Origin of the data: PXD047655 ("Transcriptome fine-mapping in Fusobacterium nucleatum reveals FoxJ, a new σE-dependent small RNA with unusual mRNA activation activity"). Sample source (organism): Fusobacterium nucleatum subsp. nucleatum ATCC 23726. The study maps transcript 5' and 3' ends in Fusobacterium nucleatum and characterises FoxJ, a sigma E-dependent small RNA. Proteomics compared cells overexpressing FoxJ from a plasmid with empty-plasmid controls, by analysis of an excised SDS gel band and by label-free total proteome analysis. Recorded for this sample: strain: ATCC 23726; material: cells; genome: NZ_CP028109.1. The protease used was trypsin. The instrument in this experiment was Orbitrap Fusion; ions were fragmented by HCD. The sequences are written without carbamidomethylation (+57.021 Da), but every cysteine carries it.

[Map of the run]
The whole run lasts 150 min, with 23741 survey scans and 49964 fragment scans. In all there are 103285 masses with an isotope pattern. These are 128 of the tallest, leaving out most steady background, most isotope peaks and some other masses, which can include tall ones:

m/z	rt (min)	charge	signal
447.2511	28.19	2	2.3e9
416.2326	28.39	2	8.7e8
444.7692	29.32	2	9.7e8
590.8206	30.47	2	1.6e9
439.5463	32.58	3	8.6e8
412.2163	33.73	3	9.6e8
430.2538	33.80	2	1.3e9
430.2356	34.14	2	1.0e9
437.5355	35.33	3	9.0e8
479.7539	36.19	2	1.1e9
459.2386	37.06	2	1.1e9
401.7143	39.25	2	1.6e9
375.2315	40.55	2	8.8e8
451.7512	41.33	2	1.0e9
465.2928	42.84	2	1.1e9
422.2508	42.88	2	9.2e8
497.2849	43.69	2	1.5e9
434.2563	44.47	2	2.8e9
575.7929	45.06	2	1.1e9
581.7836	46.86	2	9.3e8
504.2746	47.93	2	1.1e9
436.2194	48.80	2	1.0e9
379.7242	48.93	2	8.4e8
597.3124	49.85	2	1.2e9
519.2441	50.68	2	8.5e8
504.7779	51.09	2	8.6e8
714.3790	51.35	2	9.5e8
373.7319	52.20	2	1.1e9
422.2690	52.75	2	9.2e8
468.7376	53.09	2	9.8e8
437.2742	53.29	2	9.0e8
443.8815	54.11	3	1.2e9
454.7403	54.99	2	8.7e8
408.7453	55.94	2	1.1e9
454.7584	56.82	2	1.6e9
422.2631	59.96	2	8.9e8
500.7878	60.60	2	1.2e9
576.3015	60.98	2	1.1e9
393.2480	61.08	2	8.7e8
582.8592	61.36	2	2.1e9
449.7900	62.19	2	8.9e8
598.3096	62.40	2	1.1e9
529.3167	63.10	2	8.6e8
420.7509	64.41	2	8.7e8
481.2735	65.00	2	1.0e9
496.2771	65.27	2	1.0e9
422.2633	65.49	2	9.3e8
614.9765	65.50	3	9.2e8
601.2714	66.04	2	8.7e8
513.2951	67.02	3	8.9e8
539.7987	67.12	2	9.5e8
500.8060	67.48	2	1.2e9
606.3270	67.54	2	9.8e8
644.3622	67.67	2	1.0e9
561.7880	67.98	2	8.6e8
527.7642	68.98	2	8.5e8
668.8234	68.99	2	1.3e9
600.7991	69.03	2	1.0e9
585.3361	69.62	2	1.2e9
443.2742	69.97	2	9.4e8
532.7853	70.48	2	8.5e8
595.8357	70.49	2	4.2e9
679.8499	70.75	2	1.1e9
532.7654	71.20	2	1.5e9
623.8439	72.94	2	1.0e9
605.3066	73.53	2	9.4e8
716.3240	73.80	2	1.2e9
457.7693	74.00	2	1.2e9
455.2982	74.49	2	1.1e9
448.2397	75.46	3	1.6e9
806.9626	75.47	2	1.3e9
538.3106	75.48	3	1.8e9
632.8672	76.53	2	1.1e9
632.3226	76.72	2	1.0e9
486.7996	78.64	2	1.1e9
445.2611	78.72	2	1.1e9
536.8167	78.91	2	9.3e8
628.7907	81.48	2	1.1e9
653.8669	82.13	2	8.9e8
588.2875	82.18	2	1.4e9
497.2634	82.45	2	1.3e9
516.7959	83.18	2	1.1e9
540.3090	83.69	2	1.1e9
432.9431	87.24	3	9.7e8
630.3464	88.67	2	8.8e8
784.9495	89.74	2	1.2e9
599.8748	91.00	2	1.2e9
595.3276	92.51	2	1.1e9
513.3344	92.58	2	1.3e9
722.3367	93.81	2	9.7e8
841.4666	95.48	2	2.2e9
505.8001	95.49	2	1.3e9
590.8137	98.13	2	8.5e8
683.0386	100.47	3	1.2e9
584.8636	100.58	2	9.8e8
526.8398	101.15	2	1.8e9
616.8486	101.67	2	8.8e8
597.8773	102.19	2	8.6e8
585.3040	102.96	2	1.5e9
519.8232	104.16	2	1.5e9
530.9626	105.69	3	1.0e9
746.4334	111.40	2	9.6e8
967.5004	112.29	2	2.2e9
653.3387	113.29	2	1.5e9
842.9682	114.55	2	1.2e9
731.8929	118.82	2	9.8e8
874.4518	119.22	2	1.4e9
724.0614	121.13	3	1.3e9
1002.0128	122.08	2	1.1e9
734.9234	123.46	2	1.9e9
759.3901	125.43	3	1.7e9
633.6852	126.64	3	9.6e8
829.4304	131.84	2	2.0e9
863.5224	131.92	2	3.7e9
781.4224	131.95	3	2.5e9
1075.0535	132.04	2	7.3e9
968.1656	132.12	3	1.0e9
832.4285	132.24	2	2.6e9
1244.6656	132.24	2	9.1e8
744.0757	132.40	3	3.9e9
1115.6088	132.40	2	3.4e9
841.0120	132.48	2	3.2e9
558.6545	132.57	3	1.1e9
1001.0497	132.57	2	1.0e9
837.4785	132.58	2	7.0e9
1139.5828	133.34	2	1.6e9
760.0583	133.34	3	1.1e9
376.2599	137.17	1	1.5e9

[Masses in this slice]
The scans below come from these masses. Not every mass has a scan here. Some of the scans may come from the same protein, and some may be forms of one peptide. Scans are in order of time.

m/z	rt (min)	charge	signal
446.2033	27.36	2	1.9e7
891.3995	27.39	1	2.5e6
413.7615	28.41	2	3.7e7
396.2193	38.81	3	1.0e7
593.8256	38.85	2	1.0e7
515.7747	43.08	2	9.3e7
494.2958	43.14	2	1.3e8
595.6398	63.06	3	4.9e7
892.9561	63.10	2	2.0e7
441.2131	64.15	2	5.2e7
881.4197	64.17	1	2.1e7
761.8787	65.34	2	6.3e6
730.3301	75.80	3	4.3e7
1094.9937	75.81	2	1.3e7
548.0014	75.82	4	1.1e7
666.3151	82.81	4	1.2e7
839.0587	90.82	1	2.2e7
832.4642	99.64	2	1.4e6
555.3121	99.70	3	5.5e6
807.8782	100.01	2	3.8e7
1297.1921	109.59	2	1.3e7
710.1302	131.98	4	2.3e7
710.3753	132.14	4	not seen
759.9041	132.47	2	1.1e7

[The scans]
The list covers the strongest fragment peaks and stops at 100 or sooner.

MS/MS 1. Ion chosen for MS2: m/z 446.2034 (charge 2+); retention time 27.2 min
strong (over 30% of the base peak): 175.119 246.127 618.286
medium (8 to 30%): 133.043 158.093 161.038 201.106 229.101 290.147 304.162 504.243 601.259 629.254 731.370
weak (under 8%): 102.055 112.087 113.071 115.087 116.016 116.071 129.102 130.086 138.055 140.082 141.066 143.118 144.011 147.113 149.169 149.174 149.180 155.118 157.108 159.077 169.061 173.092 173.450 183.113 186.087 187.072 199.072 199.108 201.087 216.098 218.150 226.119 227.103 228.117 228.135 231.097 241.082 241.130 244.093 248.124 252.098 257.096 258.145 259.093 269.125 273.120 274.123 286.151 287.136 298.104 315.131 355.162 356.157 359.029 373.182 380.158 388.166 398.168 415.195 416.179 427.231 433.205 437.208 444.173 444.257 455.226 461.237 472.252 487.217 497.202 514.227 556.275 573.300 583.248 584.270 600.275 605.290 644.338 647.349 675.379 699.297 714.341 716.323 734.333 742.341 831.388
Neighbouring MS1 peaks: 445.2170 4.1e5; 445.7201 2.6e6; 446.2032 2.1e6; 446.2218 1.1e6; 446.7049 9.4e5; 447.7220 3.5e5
Sequences that fit:
1. CINAEER (very high)
Source protein: GMP synthase [glutamine-hydrolyzing] (guaA, Q8RDR4)
Marked peaks:
| m/z | ion |
|---|---|
| 175.119 | y1 |
| 304.162 | y2 |
| 433.205 | y3 |
| 504.243 | y4 |
| 618.286 | y5 |
| 731.370 | y6 |
| 274.123 | b2 |
| 388.166 | b3 |
| 157.108 | y1-H2O |
| 158.093 | y1-NH3 |
| 286.151 | y2-H2O |
| 287.136 | y2-NH3 |
| 415.195 | y3-H2O |
| 416.179 | y3-NH3 |
| 487.217 | y4-NH3 |
| 600.275 | y5-H2O |
| 601.259 | y5-NH3 |
| 714.341 | y6-NH3 |
| 133.043 | a1 |
| 246.127 | a2 |
| 173.092 | int(AE-CO) |
| 186.087 | int(NA) |
| 201.087 | int(AE) |
| 228.135 | int(IN) |
| 231.097 | int(EE-CO) |
| 241.082 | int(EE-H2O) |
| 259.093 | int(EE) |
| 315.131 | int(NAE) |
| 444.173 | int(NAEE) |
| 102.055 | imm(E) |
| 112.087 | imm(R-NH3) |

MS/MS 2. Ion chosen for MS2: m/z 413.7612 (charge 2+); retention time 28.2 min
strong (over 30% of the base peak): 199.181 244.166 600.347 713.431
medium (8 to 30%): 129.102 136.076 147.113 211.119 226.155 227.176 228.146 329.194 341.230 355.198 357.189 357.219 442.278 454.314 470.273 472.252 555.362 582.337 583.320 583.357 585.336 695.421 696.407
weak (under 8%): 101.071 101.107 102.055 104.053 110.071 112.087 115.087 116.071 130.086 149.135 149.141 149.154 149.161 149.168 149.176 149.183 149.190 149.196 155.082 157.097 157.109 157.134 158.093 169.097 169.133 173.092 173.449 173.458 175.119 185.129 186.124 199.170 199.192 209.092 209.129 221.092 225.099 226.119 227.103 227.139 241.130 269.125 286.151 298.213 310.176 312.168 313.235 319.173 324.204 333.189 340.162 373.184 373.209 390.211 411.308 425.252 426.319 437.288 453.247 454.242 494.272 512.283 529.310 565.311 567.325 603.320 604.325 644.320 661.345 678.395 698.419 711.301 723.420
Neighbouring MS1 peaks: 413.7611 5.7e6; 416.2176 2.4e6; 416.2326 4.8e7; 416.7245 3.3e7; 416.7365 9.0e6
Sequences that fit:
1. ILAREPK (very high)
Source protein: GMP synthase [glutamine-hydrolyzing] (guaA, Q8RDR4)
Marked peaks:
| m/z | ion |
|---|---|
| 147.113 | y1 |
| 244.166 | y2 |
| 373.209 | y3 |
| 529.310 | y4 |
| 600.347 | y5 |
| 713.431 | y6 |
| 357.219 | y6 2+ |
| 227.176 | b2 |
| 298.213 | b3 |
| 454.314 | b4 |
| 583.357 | b5 |
| 129.102 | y1-H2O |
| 130.086 | y1-NH3 |
| 226.155 | y2-H2O |
| 227.139 | y2-NH3 |
| 355.198 | y3-H2O |
| 512.283 | y4-NH3 |
| 582.337 | y5-H2O |
| 583.320 | y5-NH3 |
| 695.421 | y6-H2O |
| 696.407 | y6-NH3 |
| 437.288 | b4-NH3 |
| 199.181 | a2 |
| 426.319 | a4 |
| 555.362 | a5 |
| 157.134 | int(LA-CO) |
| 185.129 | int(LA) |
| 209.092 | int(EP-H2O) |
| 227.103 | int(EP) |
| 228.146 | int(AR) |
| 286.151 | int(RE) |
| 341.230 | int(LAR) |
| 357.189 | int(ARE) |
| 454.242 | int(AREP) |
| 470.273 | int(LARE) |
| 101.107 | imm(K) |
| 102.055 | imm(E) |
| 112.087 | imm(R-NH3) |

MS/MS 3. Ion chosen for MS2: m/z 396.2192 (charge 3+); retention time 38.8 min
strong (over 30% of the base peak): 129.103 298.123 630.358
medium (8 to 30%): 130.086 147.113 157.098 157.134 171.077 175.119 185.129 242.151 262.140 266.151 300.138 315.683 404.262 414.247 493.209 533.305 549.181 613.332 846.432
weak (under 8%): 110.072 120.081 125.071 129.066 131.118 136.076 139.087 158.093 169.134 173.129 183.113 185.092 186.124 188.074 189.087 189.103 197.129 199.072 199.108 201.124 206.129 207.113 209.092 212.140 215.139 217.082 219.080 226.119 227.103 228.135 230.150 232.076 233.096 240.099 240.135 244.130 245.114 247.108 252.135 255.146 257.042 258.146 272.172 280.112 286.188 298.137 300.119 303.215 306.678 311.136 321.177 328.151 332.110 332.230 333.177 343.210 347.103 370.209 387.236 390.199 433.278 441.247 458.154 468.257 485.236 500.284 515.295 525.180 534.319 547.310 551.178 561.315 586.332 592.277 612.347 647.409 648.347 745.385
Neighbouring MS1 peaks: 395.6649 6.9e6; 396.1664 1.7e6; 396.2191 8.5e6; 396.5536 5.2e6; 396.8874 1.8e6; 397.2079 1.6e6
Sequences that fit:
1. LAGVTDPETKR (very high)
Source protein: GMP synthase [glutamine-hydrolyzing] (guaA, Q8RDR4)
Marked peaks:
| m/z | ion |
|---|---|
| 175.119 | y1 |
| 303.215 | y2 |
| 404.262 | y3 |
| 533.305 | y4 |
| 630.358 | y5 |
| 315.683 | y5 2+ |
| 745.385 | y6 |
| 846.432 | y7 |
| 185.129 | b2 |
| 242.151 | b3 |
| 158.093 | y1-NH3 |
| 286.188 | y2-NH3 |
| 387.236 | y3-NH3 |
| 515.295 | y4-H2O |
| 612.347 | y5-H2O |
| 613.332 | y5-NH3 |
| 306.678 | y5-H2O 2+ |
| 157.134 | a2 |
| 228.135 | int(AGV) |
| 240.135 | int(GVT-H2O) |
| 258.146 | int(GVT) |
| 328.151 | int(PET) |
Probably mixed in: LQQAVLTTGKK (3+, m/z 396.24): y1 147.113, y3 332.230, b3 370.209, y4 433.278, b4 441.247, y6 647.409

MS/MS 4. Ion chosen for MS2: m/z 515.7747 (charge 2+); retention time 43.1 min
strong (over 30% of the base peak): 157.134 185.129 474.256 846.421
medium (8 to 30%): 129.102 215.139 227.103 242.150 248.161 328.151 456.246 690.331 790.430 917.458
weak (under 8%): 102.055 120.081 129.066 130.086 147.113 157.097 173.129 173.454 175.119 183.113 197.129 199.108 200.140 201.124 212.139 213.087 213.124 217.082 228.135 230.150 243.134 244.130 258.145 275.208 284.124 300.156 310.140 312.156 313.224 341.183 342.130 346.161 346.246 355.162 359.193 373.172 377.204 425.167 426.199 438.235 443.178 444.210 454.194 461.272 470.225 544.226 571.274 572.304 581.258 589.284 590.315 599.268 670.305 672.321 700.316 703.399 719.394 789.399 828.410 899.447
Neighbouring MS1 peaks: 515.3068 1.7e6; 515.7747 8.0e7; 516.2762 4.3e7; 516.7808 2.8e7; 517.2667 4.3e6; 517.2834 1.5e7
Compared with scan 3, the neutral mass is about 156.10 Da lighter. The peaks in common include scan 3's b2 and b3. Shifted by that mass: that scan's y2 to 147.113 (y1 here), y3 to 248.161 (y2 here), y4 to 377.204 (y3 here), y5 to 474.256 (y4 here), y6 to 589.284 (y5 here).
Sequences that fit:
1. LAGVTDPETK (very high)
Source protein: GMP synthase [glutamine-hydrolyzing] (guaA, Q8RDR4)
Marked peaks:
| m/z | ion |
|---|---|
| 147.113 | y1 |
| 248.161 | y2 |
| 377.204 | y3 |
| 474.256 | y4 |
| 589.284 | y5 |
| 690.331 | y6 |
| 789.399 | y7 |
| 846.421 | y8 |
| 917.458 | y9 |
| 185.129 | b2 |
| 242.150 | b3 |
| 129.102 | y1-H2O |
| 130.086 | y1-NH3 |
| 230.150 | y2-H2O |
| 359.193 | y3-H2O |
| 456.246 | y4-H2O |
| 571.274 | y5-H2O |
| 672.321 | y6-H2O |
| 828.410 | y8-H2O |
| 899.447 | y9-H2O |
| 157.134 | a2 |
| 129.066 | int(AG) |
| 157.097 | int(GV) |
| 173.129 | int(VT-CO) |
| 183.113 | int(VT-H2O) |
| 199.108 | int(PE-CO) |
| 201.124 | int(VT) |
| 213.087 | int(DP) |
| 217.082 | int(TD) |
| 227.103 | int(PE) |
| 228.135 | int(AGV) |
| 258.145 | int(GVT) |
| 310.140 | int(PET-H2O) |
| 328.151 | int(PET) |
| 342.130 | int(DPE) |
| 373.172 | int(GVTD) |
| 443.178 | int(TDPE) |
| 102.055 | imm(E) |

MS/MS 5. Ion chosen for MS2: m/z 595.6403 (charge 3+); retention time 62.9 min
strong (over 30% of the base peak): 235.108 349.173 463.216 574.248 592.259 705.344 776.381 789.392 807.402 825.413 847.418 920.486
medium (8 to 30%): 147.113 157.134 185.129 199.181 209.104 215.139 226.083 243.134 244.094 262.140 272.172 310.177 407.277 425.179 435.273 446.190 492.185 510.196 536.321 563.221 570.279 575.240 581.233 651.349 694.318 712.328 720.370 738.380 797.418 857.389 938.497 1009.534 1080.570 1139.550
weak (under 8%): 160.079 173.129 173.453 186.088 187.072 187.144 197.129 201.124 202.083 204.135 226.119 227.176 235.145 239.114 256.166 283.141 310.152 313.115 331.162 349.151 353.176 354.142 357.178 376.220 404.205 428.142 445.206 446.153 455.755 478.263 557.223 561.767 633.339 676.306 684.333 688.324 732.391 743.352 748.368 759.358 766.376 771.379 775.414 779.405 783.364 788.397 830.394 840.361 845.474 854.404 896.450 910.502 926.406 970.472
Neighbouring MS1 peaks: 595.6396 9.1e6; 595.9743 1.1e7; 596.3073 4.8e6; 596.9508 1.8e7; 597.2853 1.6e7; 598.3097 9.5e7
Sequences that fit:
1. IIAHTDSSIAAIENSDK (very high)
Source protein: GMP synthase [glutamine-hydrolyzing] (guaA, Q8RDR4)
Marked peaks:
| m/z | ion |
|---|---|
| 147.113 | y1 |
| 262.140 | y2 |
| 349.173 | y3 |
| 463.216 | y4 |
| 592.259 | y5 |
| 705.344 | y6 |
| 353.176 | y6 2+ |
| 776.381 | y7 |
| 847.418 | y8 |
| 227.176 | b2 |
| 435.273 | b4 |
| 536.321 | b5 |
| 651.349 | b6 |
| 738.380 | b7 |
| 825.413 | b8 |
| 938.497 | b9 |
| 1009.534 | b10 |
| 1080.570 | b11 |
| 331.162 | y3-H2O |
| 445.206 | y4-H2O |
| 446.190 | y4-NH3 |
| 574.248 | y5-H2O |
| 688.324 | y6-NH3 |
| 759.358 | y7-NH3 |
| 830.394 | y8-NH3 |
| 633.339 | b6-H2O |
| 720.370 | b7-H2O |
| 807.402 | b8-H2O |
| 404.205 | b8-H2O 2+ |
| 920.486 | b9-H2O |
| 199.181 | a2 |
| 407.277 | a4 |
| 797.418 | a8 |
| 910.502 | a9 |
| 157.134 | int(IA-CO) |
| 173.129 | int(SI-CO) |
| 185.129 | int(IA) |
| 201.124 | int(SI) |
| 202.083 | int(NS) |
| 209.104 | int(AH) |
| 215.139 | int(IE-CO) |
| 226.083 | int(EN-H2O) |
| 239.114 | int(HT) |
| 243.134 | int(IE) |
| 244.094 | int(EN) |
| 256.166 | int(IAA) |
| 310.152 | int(AHT) |
| 354.142 | int(HTD) |
| 357.178 | int(IEN) |
| 425.179 | int(AHTD) |
| 446.153 | int(ENSD) |

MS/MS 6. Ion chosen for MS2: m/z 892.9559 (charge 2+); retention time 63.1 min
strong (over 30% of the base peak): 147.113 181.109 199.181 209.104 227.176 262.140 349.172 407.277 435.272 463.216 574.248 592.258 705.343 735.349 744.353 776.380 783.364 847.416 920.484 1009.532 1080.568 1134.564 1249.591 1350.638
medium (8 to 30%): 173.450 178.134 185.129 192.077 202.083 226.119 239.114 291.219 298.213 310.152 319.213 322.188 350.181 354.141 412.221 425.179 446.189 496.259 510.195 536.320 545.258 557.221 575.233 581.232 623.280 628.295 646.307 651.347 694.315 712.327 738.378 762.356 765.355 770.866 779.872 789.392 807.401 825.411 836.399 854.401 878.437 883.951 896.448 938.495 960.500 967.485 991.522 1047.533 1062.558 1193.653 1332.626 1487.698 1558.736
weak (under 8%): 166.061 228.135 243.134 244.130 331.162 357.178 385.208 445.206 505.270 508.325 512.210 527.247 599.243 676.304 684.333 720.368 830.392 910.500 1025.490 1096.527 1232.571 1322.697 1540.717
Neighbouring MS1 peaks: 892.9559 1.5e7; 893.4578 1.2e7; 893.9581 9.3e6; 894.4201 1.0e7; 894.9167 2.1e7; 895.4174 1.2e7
Same neutral mass as scan 5, at another charge and at about the same time. The peaks in common include that scan's y1, y2, y3, y4, y5, y6, y7 and y8.
Sequences that fit:
1. IIAHTDSSIAAIENSDK (very high)
Source protein: GMP synthase [glutamine-hydrolyzing] (guaA, Q8RDR4)
Marked peaks:
| m/z | ion |
|---|---|
| 147.113 | y1 |
| 262.140 | y2 |
| 349.172 | y3 |
| 463.216 | y4 |
| 592.258 | y5 |
| 705.343 | y6 |
| 776.380 | y7 |
| 847.416 | y8 |
| 960.500 | y9 |
| 1047.533 | y10 |
| 1134.564 | y11 |
| 1249.591 | y12 |
| 1350.638 | y13 |
| 1487.698 | y14 |
| 744.353 | y14 2+ |
| 1558.736 | y15 |
| 779.872 | y15 2+ |
| 227.176 | b2 |
| 298.213 | b3 |
| 435.272 | b4 |
| 536.320 | b5 |
| 651.347 | b6 |
| 738.378 | b7 |
| 825.411 | b8 |
| 938.495 | b9 |
| 1009.532 | b10 |
| 505.270 | b10 2+ |
| 1080.568 | b11 |
| 1193.653 | b12 |
| 1322.697 | b13 |
| 244.130 | y2-H2O |
| 331.162 | y3-H2O |
| 445.206 | y4-H2O |
| 446.189 | y4-NH3 |
| 574.248 | y5-H2O |
| 575.233 | y5-NH3 |
| 830.392 | y8-NH3 |
| 1232.571 | y12-NH3 |
| 1332.626 | y13-H2O |
| 735.349 | y14-H2O 2+ |
| 1540.717 | y15-H2O |
| 770.866 | y15-H2O 2+ |
| 720.368 | b7-H2O |
| 807.401 | b8-H2O |
| 920.484 | b9-H2O |
| 991.522 | b10-H2O |
| 496.259 | b10-H2O 2+ |
| 1062.558 | b11-H2O |
| 199.181 | a2 |
| 407.277 | a4 |
| 508.325 | a5 |
| 910.500 | a9 |
| 883.951 | parent-H2O 2+ |
| 181.109 | int(AH-CO) |
| 185.129 | int(IA) |
| 202.083 | int(NS) |
| 209.104 | int(AH) |
| 239.114 | int(HT) |
| 243.134 | int(IE) |
| 310.152 | int(AHT) |
| 322.188 | int(IAH) |
| 354.141 | int(HTD) |
| 357.178 | int(IEN) |
| 385.208 | int(AAIE) |
| 425.179 | int(AHTD) |

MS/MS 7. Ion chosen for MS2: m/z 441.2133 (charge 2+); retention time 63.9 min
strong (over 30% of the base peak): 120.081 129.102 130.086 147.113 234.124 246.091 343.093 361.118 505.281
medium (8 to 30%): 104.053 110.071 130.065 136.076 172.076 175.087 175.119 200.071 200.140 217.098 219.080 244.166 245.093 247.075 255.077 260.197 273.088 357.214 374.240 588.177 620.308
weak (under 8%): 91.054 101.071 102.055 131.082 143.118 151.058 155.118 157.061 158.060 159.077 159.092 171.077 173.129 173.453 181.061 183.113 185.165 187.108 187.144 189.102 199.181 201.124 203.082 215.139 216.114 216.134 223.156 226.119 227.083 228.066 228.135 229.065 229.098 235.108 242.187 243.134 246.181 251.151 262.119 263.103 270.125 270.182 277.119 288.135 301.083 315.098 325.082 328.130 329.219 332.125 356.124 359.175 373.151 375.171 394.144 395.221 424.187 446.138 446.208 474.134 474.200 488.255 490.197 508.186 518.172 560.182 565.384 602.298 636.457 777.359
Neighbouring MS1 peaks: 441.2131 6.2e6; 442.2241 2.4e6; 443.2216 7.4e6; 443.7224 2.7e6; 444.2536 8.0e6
Sequences that fit:
1. NFDMNIK (very high)
Source protein: GMP synthase [glutamine-hydrolyzing] (guaA, Q8RDR4)
Marked peaks:
| m/z | ion |
|---|---|
| 147.113 | y1 |
| 260.197 | y2 |
| 374.240 | y3 |
| 505.281 | y4 |
| 620.308 | y5 |
| 262.119 | b2 |
| 508.186 | b4 |
| 129.102 | y1-H2O |
| 130.086 | y1-NH3 |
| 242.187 | y2-H2O |
| 357.214 | y3-NH3 |
| 488.255 | y4-NH3 |
| 602.298 | y5-H2O |
| 245.093 | b2-NH3 |
| 234.124 | a2 |
| 359.175 | int(MNI) |
| 361.118 | int(DMN) |
| 394.144 | int(FDM) |
| 474.200 | int(DMNI) |
| 104.053 | imm(M) |
| 120.081 | imm(F) |

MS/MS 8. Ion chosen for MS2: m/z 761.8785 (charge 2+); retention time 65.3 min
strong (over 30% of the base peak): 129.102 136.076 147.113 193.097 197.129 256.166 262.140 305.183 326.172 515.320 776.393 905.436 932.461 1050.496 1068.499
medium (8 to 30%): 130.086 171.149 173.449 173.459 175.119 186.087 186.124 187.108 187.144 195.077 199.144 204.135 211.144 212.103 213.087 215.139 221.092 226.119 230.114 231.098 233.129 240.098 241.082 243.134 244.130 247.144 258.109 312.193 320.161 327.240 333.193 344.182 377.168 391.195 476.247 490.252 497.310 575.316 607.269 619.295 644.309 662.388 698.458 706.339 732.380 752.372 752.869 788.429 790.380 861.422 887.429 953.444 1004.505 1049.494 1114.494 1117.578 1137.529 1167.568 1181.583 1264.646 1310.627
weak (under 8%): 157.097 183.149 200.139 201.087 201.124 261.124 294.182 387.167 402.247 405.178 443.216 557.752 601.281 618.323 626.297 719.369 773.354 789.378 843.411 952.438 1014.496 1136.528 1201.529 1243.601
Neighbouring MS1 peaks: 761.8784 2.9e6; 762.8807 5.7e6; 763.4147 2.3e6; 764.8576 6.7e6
Sequences that fit:
1. QEFGKAELELDDK with an M+1 precursor (very high)
Source protein: GMP synthase [glutamine-hydrolyzing] (guaA, Q8RDR4)
Marked peaks:
| m/z | ion |
|---|---|
| 147.113 | y1 |
| 262.140 | y2 |
| 377.168 | y3 |
| 490.252 | y4 |
| 619.295 | y5 |
| 732.380 | y6 |
| 861.422 | y7 |
| 932.461 | y8 |
| 1117.578 | y10 |
| 1264.646 | y11 |
| 258.109 | b2 |
| 405.178 | b3 |
| 790.380 | b7 |
| 129.102 | y1-H2O |
| 130.086 | y1-NH3 |
| 244.130 | y2-H2O |
| 601.281 | y5-H2O |
| 843.411 | y7-H2O |
| 240.098 | b2-H2O |
| 241.082 | b2-NH3 |
| 387.167 | b3-H2O |
| 644.309 | b6-NH3 |
| 773.354 | b7-NH3 |
| 1014.496 | b9-H2O |
| 230.114 | a2 |
| 752.372 | parent-H2O 2+ |
| 752.869 | parent-NH3 2+ |
| 333.193 | int(FGK) |
| 443.216 | int(AELE) |

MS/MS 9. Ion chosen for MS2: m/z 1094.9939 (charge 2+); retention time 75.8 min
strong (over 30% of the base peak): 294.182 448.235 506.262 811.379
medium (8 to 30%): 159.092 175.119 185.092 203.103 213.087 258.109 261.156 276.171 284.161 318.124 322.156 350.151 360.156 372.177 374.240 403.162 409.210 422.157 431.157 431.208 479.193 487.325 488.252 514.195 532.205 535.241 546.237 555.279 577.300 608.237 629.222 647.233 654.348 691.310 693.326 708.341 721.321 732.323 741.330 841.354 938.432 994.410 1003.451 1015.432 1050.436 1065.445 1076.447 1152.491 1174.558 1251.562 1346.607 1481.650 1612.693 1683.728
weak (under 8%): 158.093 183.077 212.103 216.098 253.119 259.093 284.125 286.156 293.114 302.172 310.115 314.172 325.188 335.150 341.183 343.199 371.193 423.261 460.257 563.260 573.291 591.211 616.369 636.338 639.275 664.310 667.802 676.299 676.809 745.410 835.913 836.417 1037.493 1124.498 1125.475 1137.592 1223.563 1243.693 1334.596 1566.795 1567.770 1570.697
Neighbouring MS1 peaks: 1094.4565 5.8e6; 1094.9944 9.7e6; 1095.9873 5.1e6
Sequences that fit:
1. TTVWMSHGDHVTEMAPDFK (very high)
Source protein: GMP synthase [glutamine-hydrolyzing] (guaA, Q8RDR4)
Marked peaks:
| m/z | ion |
|---|---|
| 294.182 | y2 |
| 409.210 | y3 |
| 506.262 | y4 |
| 577.300 | y5 |
| 708.341 | y6 |
| 938.432 | y8 |
| 1037.493 | y9 |
| 1174.558 | y10 |
| 1346.607 | y12 |
| 1570.697 | y14 |
| 203.103 | b2 |
| 302.172 | b3 |
| 488.252 | b4 |
| 1015.432 | b9 |
| 1152.491 | b10 |
| 1251.562 | b11 |
| 676.809 | b12 2+ |
| 1481.650 | b13 |
| 741.330 | b13 2+ |
| 1612.693 | b14 |
| 1683.728 | b15 |
| 276.171 | y2-H2O |
| 691.310 | y6-NH3 |
| 185.092 | b2-H2O |
| 284.161 | b3-H2O |
| 1334.596 | b12-H2O |
| 667.802 | b12-H2O 2+ |
| 732.323 | b13-H2O 2+ |
| 460.257 | a4 |
| 1124.498 | a10 |
| 1223.563 | a11 |
| 284.125 | int(APD) |
| 310.115 | int(HGD) |
| 360.156 | int(PDF) |
| 159.092 | imm(W) |

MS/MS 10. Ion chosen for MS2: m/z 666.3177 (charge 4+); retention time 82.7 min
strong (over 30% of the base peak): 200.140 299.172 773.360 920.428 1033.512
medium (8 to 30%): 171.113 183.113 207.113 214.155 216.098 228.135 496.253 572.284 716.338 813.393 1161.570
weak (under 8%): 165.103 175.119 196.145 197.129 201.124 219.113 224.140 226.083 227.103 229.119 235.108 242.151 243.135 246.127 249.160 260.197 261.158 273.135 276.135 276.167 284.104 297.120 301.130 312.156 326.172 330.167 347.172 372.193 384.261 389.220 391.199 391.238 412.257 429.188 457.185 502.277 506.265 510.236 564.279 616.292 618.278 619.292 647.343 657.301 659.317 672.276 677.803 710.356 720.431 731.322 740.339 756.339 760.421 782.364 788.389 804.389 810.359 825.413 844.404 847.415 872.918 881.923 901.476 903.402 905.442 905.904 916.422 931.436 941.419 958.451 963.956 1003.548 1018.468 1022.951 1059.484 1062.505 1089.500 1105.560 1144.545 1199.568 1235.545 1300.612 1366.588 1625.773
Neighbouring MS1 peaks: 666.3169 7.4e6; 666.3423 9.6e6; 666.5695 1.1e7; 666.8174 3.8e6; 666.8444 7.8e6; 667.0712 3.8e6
Sequences that fit:
1. NIYAFQYHPEVTHSQHGFDMLK (very high)
Source protein: GMP synthase [glutamine-hydrolyzing] (guaA, Q8RDR4)
Marked peaks:
| m/z | ion |
|---|---|
| 260.197 | y2 |
| 391.238 | y3 |
| 506.265 | y4 |
| 710.356 | y6 |
| 847.415 | y7 |
| 1062.505 | y9 |
| 1199.568 | y10 |
| 1300.612 | y11 |
| 1625.773 | y14 |
| 813.393 | y14 2+ |
| 881.923 | y15 2+ |
| 228.135 | b2 |
| 391.199 | b3 |
| 844.404 | b14 2+ |
| 347.172 | y6-NH3 2+ |
| 958.451 | y8-NH3 |
| 804.389 | y14-H2O 2+ |
| 872.918 | y15-H2O 2+ |
| 200.140 | a2 |
| 312.156 | int(EVT-H2O) |
| 326.172 | int(PEV) |
| 330.167 | int(EVT) |
| 429.188 | int(QYH) |
| 457.185 | int(HGFD) |
| 510.236 | int(YAFQ) |
| 564.279 | int(PEVTH) |

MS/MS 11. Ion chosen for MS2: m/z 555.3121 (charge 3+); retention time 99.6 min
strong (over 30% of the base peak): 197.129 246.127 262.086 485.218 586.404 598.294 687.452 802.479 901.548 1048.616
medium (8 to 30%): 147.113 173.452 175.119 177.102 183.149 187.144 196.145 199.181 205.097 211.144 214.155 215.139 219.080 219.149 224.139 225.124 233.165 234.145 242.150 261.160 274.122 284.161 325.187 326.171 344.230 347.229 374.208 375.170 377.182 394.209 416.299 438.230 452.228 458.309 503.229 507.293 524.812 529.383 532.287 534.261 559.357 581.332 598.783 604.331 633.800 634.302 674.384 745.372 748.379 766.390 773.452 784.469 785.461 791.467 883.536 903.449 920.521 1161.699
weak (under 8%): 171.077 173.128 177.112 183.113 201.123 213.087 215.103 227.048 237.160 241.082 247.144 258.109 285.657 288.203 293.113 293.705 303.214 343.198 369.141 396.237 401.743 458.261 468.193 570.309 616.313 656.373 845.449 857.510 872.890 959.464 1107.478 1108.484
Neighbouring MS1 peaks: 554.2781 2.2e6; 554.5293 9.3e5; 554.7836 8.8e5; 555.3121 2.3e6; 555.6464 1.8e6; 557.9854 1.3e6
Sequences that fit:
1. QLTCIFVDTGLLRK (very high)
Source protein: GMP synthase [glutamine-hydrolyzing] (guaA, Q8RDR4)
Marked peaks:
| m/z | ion |
|---|---|
| 147.113 | y1 |
| 303.214 | y2 |
| 416.299 | y3 |
| 529.383 | y4 |
| 586.404 | y5 |
| 293.705 | y5 2+ |
| 687.452 | y6 |
| 344.230 | y6 2+ |
| 802.479 | y7 |
| 401.743 | y7 2+ |
| 901.548 | y8 |
| 1048.616 | y9 |
| 524.812 | y9 2+ |
| 1161.699 | y10 |
| 242.150 | b2 |
| 343.198 | b3 |
| 503.229 | b4 |
| 616.313 | b5 |
| 784.469 | y7-H2O |
| 883.536 | y8-H2O |
| 224.139 | b2-H2O |
| 225.124 | b2-NH3 |
| 325.187 | b3-H2O |
| 326.171 | b3-NH3 |
| 485.218 | b4-H2O |
| 745.372 | b6-H2O |
| 959.464 | b8-H2O |
| 214.155 | a2 |
| 187.144 | int(LT-CO) |
| 197.129 | int(LT-H2O) |
| 215.103 | int(VD) |
| 215.139 | int(LT) |
| 219.149 | int(FV-CO) |
| 233.165 | int(IF-CO) |
| 246.127 | int(CI-CO) |
| 247.144 | int(FV) |
| 261.160 | int(IF) |
| 262.086 | int(TC) |
| 274.122 | int(CI) |
| 375.170 | int(LTC) |

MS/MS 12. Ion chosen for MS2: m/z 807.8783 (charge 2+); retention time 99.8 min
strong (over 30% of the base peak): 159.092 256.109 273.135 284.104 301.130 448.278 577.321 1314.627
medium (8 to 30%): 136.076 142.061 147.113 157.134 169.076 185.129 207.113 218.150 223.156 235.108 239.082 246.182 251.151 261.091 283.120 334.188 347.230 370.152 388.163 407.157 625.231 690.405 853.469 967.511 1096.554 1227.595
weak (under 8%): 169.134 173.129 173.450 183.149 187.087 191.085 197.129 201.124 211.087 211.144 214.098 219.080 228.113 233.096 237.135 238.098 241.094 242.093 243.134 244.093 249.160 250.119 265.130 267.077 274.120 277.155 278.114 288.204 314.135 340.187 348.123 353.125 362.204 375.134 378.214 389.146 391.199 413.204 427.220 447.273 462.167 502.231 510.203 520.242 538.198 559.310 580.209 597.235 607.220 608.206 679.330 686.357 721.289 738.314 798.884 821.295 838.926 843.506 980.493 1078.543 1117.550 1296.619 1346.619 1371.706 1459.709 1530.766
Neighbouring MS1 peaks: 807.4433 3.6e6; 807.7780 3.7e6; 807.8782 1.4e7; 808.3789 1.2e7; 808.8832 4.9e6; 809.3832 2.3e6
Sequences that fit:
1. NWSMENYIETTVK (very high)
Source protein: a variant or close relative of GMP synthase [glutamine-hydrolyzing] (guaA, Q8RDR4)
Marked peaks:
| m/z | ion |
|---|---|
| 147.113 | y1 |
| 246.182 | y2 |
| 347.230 | y3 |
| 448.278 | y4 |
| 577.321 | y5 |
| 690.405 | y6 |
| 853.469 | y7 |
| 967.511 | y8 |
| 1096.554 | y9 |
| 1227.595 | y10 |
| 1314.627 | y11 |
| 301.130 | b2 |
| 388.163 | b3 |
| 559.310 | y5-H2O |
| 1078.543 | y9-H2O |
| 1296.619 | y11-H2O |
| 283.120 | b2-H2O |
| 284.104 | b2-NH3 |
| 370.152 | b3-H2O |
| 273.135 | a2 |
| 173.129 | int(TV-CO) |
| 191.085 | int(SM-CO) |
| 201.124 | int(TV) |
| 219.080 | int(SM) |
| 233.096 | int(ME-CO) |
| 243.134 | int(IE) |
| 244.093 | int(EN) |
| 249.160 | int(YI-CO) |
| 250.119 | int(NY-CO) |
| 256.109 | int(WS-H2O) |
| 261.091 | int(ME) |
| 274.120 | int(WS) |
| 277.155 | int(YI) |
| 278.114 | int(NY) |
| 348.123 | int(SME) |
| 375.134 | int(MEN) |
| 389.146 | int(ENY-H2O) |
| 391.199 | int(NYI) |
| 407.157 | int(ENY) |
| 462.167 | int(SMEN) |
| 520.242 | int(ENYI) |
| 538.198 | int(MENY) |
| 136.076 | imm(Y) |
| 159.092 | imm(W) |

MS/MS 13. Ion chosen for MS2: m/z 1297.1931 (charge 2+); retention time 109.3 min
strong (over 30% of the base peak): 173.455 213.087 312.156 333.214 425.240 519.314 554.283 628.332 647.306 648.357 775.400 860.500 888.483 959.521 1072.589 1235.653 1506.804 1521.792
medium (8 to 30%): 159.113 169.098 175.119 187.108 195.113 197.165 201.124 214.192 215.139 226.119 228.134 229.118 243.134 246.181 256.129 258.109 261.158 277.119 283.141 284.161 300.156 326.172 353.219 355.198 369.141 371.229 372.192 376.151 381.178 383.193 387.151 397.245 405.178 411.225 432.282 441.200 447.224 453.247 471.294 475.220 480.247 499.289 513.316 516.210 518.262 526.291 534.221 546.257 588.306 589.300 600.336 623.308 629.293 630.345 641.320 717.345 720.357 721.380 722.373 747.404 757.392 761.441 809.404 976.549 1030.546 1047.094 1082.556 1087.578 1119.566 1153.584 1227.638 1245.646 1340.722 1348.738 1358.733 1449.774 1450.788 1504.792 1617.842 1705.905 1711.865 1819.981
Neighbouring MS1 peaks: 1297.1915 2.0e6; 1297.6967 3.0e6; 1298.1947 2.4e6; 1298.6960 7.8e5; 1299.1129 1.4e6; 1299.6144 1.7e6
Sequences that fit:
1. KIEGAEFLAQGTIYPDVIESVSVK (very high)
Source protein: GMP synthase [glutamine-hydrolyzing] (guaA, Q8RDR4)
Marked peaks:
| m/z | ion |
|---|---|
| 246.181 | y2 |
| 333.214 | y3 |
| 432.282 | y4 |
| 519.314 | y5 |
| 648.357 | y6 |
| 761.441 | y7 |
| 1072.589 | y10 |
| 1235.653 | y11 |
| 1348.738 | y12 |
| 1449.774 | y13 |
| 1506.804 | y14 |
| 1705.905 | y16 |
| 371.229 | b3 |
| 499.289 | b5 |
| 628.332 | b6 |
| 775.400 | b7 |
| 888.483 | b8 |
| 959.521 | b9 |
| 1087.578 | b10 |
| 1245.646 | b12 |
| 1358.733 | b13 |
| 1521.792 | b14 |
| 630.345 | y6-H2O |
| 1617.842 | y15-NH3 |
| 353.219 | b3-H2O |
| 411.225 | b4-NH3 |
| 757.392 | b7-H2O |
| 1227.638 | b12-H2O |
| 1340.722 | b13-H2O |
| 214.192 | a2 |
| 471.294 | a5 |
| 600.336 | a6 |
| 747.404 | a7 |
| 159.113 | int(SV-CO) |
| 169.098 | int(SV-H2O) |
| 187.108 | int(SV) |
| 213.087 | int(PD) |
| 215.139 | int(TI) |
| 243.134 | int(IE) |
| 258.109 | int(EGA) |
| 261.158 | int(FL) |
| 277.119 | int(EF) |
| 300.156 | int(IEG) |
| 312.156 | int(PDV) |
| 376.151 | int(YPD) |
| 387.151 | int(EGAE) |
| 405.178 | int(GAEF) |
| 425.240 | int(PDVI) |
| 475.220 | int(YPDV) |
| 554.283 | int(PDVIE) |
| 1450.788 | y13 iso1 |

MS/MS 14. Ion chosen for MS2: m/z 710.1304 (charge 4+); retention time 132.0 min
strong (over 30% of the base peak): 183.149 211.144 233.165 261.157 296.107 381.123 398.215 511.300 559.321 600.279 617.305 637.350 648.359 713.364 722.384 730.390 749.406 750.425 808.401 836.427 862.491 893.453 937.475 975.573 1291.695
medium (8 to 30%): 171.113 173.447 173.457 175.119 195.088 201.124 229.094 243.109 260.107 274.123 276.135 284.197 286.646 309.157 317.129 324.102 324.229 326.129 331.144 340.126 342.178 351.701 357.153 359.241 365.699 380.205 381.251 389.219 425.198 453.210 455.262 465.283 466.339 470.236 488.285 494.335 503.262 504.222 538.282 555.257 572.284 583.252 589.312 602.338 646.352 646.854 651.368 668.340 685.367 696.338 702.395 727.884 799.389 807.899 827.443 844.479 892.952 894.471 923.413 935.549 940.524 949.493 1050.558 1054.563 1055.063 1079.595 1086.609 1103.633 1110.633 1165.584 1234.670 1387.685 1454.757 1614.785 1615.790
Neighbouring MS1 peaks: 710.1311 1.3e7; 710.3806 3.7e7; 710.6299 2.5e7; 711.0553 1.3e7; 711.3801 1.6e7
Sequences that fit:
1. LFQNNIPILGLCYGMQLITHLHGGK (very high)
Source protein: GMP synthase [glutamine-hydrolyzing] (guaA, Q8RDR4)
Marked peaks:
| m/z | ion |
|---|---|
| 398.215 | y4 |
| 511.300 | y5 |
| 648.359 | y6 |
| 749.406 | y7 |
| 862.491 | y8 |
| 975.573 | y9 |
| 1103.633 | y10 |
| 1234.670 | y11 |
| 1291.695 | y12 |
| 646.352 | y12 2+ |
| 1454.757 | y13 |
| 727.884 | y13 2+ |
| 1614.785 | y14 |
| 807.899 | y14 2+ |
| 892.952 | y16 2+ |
| 949.493 | y17 2+ |
| 1054.563 | y19 2+ |
| 261.157 | b2 |
| 389.219 | b3 |
| 503.262 | b4 |
| 617.305 | b5 |
| 730.390 | b6 |
| 827.443 | b7 |
| 940.524 | b8 |
| 1110.633 | b10 |
| 380.205 | y4-H2O |
| 844.479 | y8-H2O |
| 1086.609 | y10-NH3 |
| 637.350 | y12-H2O 2+ |
| 799.389 | y14-NH3 2+ |
| 600.279 | b5-NH3 |
| 713.364 | b6-NH3 |
| 233.165 | a2 |
| 589.312 | a5 |
| 702.395 | a6 |
| 171.113 | int(LG) |
| 183.149 | int(IP-CO) |
| 195.088 | int(HG) |
| 211.144 | int(IP) |
| 229.094 | int(NN) |
| 243.109 | int(QN) |
| 260.107 | int(MQ) |
| 274.123 | int(LC) |
| 276.135 | int(FQ) |
| 284.197 | int(ILG) |
| 296.107 | int(CY-CO) |
| 317.129 | int(GMQ) |
| 324.102 | int(CY) |
| 324.229 | int(IPI) |
| 331.144 | int(GLC) |
| 342.178 | int(NNI) |
| 357.153 | int(QNN) |
| 381.123 | int(CYG) |
| 381.251 | int(PILG) |
| 465.283 | int(LITH) |
| 470.236 | int(QNNI) |
| 494.335 | int(PILGL) |
| 504.222 | int(FQNN) |
| 646.854 | y12 2+ iso1 |
| 808.401 | y14 2+ iso1 |
| 893.453 | y16 2+ iso1 |
| 1055.063 | y19 2+ iso1 |
| 1615.790 | y14 iso1 |

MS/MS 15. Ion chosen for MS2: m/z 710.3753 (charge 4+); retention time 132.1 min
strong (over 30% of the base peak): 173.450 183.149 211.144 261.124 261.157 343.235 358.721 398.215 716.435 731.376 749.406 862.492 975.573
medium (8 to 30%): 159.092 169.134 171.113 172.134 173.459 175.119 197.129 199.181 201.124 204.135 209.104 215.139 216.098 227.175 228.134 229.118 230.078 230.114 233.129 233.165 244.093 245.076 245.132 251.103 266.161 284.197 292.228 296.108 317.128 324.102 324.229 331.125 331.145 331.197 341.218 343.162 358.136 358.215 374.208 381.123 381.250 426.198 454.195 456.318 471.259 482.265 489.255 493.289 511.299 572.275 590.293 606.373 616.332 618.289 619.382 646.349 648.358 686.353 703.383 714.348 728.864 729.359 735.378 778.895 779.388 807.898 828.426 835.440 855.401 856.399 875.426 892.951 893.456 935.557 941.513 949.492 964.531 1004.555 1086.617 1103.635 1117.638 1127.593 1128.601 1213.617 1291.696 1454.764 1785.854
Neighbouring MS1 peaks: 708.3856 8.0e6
Relative to scan 14, the neutral mass is about 0.98 Da heavier. The peaks in common include that scan's y9, y10, y12, y12 2+, y13, y14 2+, y16 2+ and y17 2+. Moved by the same mass: scan 14's b5 to 618.289, b6 to 731.376, b7 to 828.426, b8 to 941.513.
Sequences that fit:
1. LFQN[+0.9840]NIPILGLCYGMQLITHLHGGK (moderate)
2. LFQNN[+0.9840]IPILGLCYGMQLITHLHGGK (very low)
Source protein: GMP synthase [glutamine-hydrolyzing] (guaA, Q8RDR4)
Marked peaks (best match):
| m/z | ion |
|---|---|
| 204.135 | y2 |
| 398.215 | y4 |
| 511.299 | y5 |
| 648.358 | y6 |
| 749.406 | y7 |
| 862.492 | y8 |
| 975.573 | y9 |
| 1103.635 | y10 |
| 1291.696 | y12 |
| 646.349 | y12 2+ |
| 1454.764 | y13 |
| 807.898 | y14 2+ |
| 892.951 | y16 2+ |
| 949.492 | y17 2+ |
| 703.383 | y19 3+ |
| 261.157 | b2 |
| 618.289 | b5 |
| 731.376 | b6 |
| 828.426 | b7 |
| 941.513 | b8 |
| 1086.617 | y10-NH3 |
| 714.348 | b6-NH3 |
| 233.165 | a2 |
| 590.293 | a5 |
| 284.197 | int(ILG) |
| 317.128 | int(GMQ) |
| 324.229 | int(IPI) |
| 331.145 | int(GLC) |
| 343.162 | int(N[+0.9840]NI) |
| 358.136 | int(QN[+0.9840]N) |
| 381.123 | int(CYG) |
| 381.250 | int(PILG) |
| 489.255 | int(THLH) |
| 893.456 | y16 2+ iso1 |

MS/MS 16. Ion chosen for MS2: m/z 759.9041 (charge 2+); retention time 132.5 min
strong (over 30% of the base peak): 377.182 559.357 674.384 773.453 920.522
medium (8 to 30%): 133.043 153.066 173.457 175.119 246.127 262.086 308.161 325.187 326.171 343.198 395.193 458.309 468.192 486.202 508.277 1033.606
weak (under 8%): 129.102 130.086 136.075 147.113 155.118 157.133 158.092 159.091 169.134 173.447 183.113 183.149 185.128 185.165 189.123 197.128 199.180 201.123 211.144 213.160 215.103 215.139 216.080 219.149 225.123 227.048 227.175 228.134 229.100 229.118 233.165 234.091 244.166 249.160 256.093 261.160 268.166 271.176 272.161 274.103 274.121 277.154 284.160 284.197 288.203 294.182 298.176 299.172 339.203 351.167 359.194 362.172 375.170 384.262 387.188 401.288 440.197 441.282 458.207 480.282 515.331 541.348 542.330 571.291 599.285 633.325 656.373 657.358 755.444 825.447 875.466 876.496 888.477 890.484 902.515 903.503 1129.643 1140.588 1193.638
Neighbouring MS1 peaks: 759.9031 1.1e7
Sequences that fit:
1. [-17.0265]-QLTCIFVDTGLLR (very high)
Source protein: GMP synthase [glutamine-hydrolyzing] (guaA, Q8RDR4)
Marked peaks:
| m/z | ion |
|---|---|
| 175.119 | y1 |
| 288.203 | y2 |
| 401.288 | y3 |
| 458.309 | y4 |
| 559.357 | y5 |
| 674.384 | y6 |
| 773.453 | y7 |
| 920.522 | y8 |
| 1033.606 | y9 |
| 1193.638 | y10 |
| 225.123 | b2 |
| 326.171 | b3 |
| 486.202 | b4 |
| 599.285 | b5 |
| 158.092 | y1-NH3 |
| 271.176 | y2-NH3 |
| 384.262 | y3-NH3 |
| 441.282 | y4-NH3 |
| 541.348 | y5-H2O |
| 542.330 | y5-NH3 |
| 656.373 | y6-H2O |
| 657.358 | y6-NH3 |
| 755.444 | y7-H2O |
| 902.515 | y8-H2O |
| 903.503 | y8-NH3 |
| 308.161 | b3-H2O |
| 468.192 | b4-H2O |
| 197.128 | a2 |
| 298.176 | a3 |
| 458.207 | a4 |
| 571.291 | a5 |
| 199.180 | int(LL-CO) |
| 215.103 | int(VD) |
| 215.139 | int(LT) |
| 227.175 | int(LL) |
| 233.165 | int(IF-CO) |
| 234.091 | int(TC-CO) |
| 246.127 | int(CI-CO) |
| 256.093 | int(DTG-H2O) |
| 261.160 | int(IF) |
| 262.086 | int(TC) |
| 272.161 | int(TGL) |
| 274.103 | int(DTG) |
| 274.121 | int(CI) |
| 284.197 | int(GLL) |
| 362.172 | int(FVD) |
| 375.170 | int(LTC) |
| 387.188 | int(DTGL) |
| 133.043 | imm(C(cam)) |

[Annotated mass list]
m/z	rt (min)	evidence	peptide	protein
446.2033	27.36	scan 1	CINAEER	guaA
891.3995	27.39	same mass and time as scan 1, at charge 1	CINAEER	guaA
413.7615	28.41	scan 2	ILAREPK	guaA
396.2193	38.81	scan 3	LAGVTDPETKR	guaA
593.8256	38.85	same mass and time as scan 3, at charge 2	LAGVTDPETKR	guaA
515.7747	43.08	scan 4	LAGVTDPETK	guaA
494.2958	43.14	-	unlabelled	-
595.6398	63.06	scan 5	IIAHTDSSIAAIENSDK	guaA
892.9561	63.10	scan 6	IIAHTDSSIAAIENSDK	guaA
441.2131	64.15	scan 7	NFDMNIK	guaA
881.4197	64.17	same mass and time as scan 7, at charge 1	NFDMNIK	guaA
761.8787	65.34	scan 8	QEFGKAELELDDK with an M+1 precursor	guaA
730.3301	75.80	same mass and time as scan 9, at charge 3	TTVWMSHGDHVTEMAPDFK	guaA
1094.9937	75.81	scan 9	TTVWMSHGDHVTEMAPDFK	guaA
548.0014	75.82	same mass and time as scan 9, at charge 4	TTVWMSHGDHVTEMAPDFK	guaA
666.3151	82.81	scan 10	NIYAFQYHPEVTHSQHGFDMLK	guaA
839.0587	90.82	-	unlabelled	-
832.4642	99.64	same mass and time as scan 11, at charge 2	QLTCIFVDTGLLRK	guaA
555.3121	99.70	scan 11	QLTCIFVDTGLLRK	guaA
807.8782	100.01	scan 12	NWSMENYIETTVK	a variant or close relative of guaA
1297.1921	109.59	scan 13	KIEGAEFLAQGTIYPDVIESVSVK	guaA
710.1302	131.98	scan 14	LFQNNIPILGLCYGMQLITHLHGGK	guaA
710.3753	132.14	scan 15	LFQN[+0.9840]NIPILGLCYGMQLITHLHGGK (site uncertain)	guaA
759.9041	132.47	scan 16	[-17.0265]-QLTCIFVDTGLLR	guaA

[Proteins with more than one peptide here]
- Scans 1, 2, 3, 4, 5, 6, 7, 8, 9, 10, 11, 12, 13, 14, 15 and 16: 14 peptides of GMP synthase [glutamine-hydrolyzing] (guaA, Q8RDR4) or of its close relatives.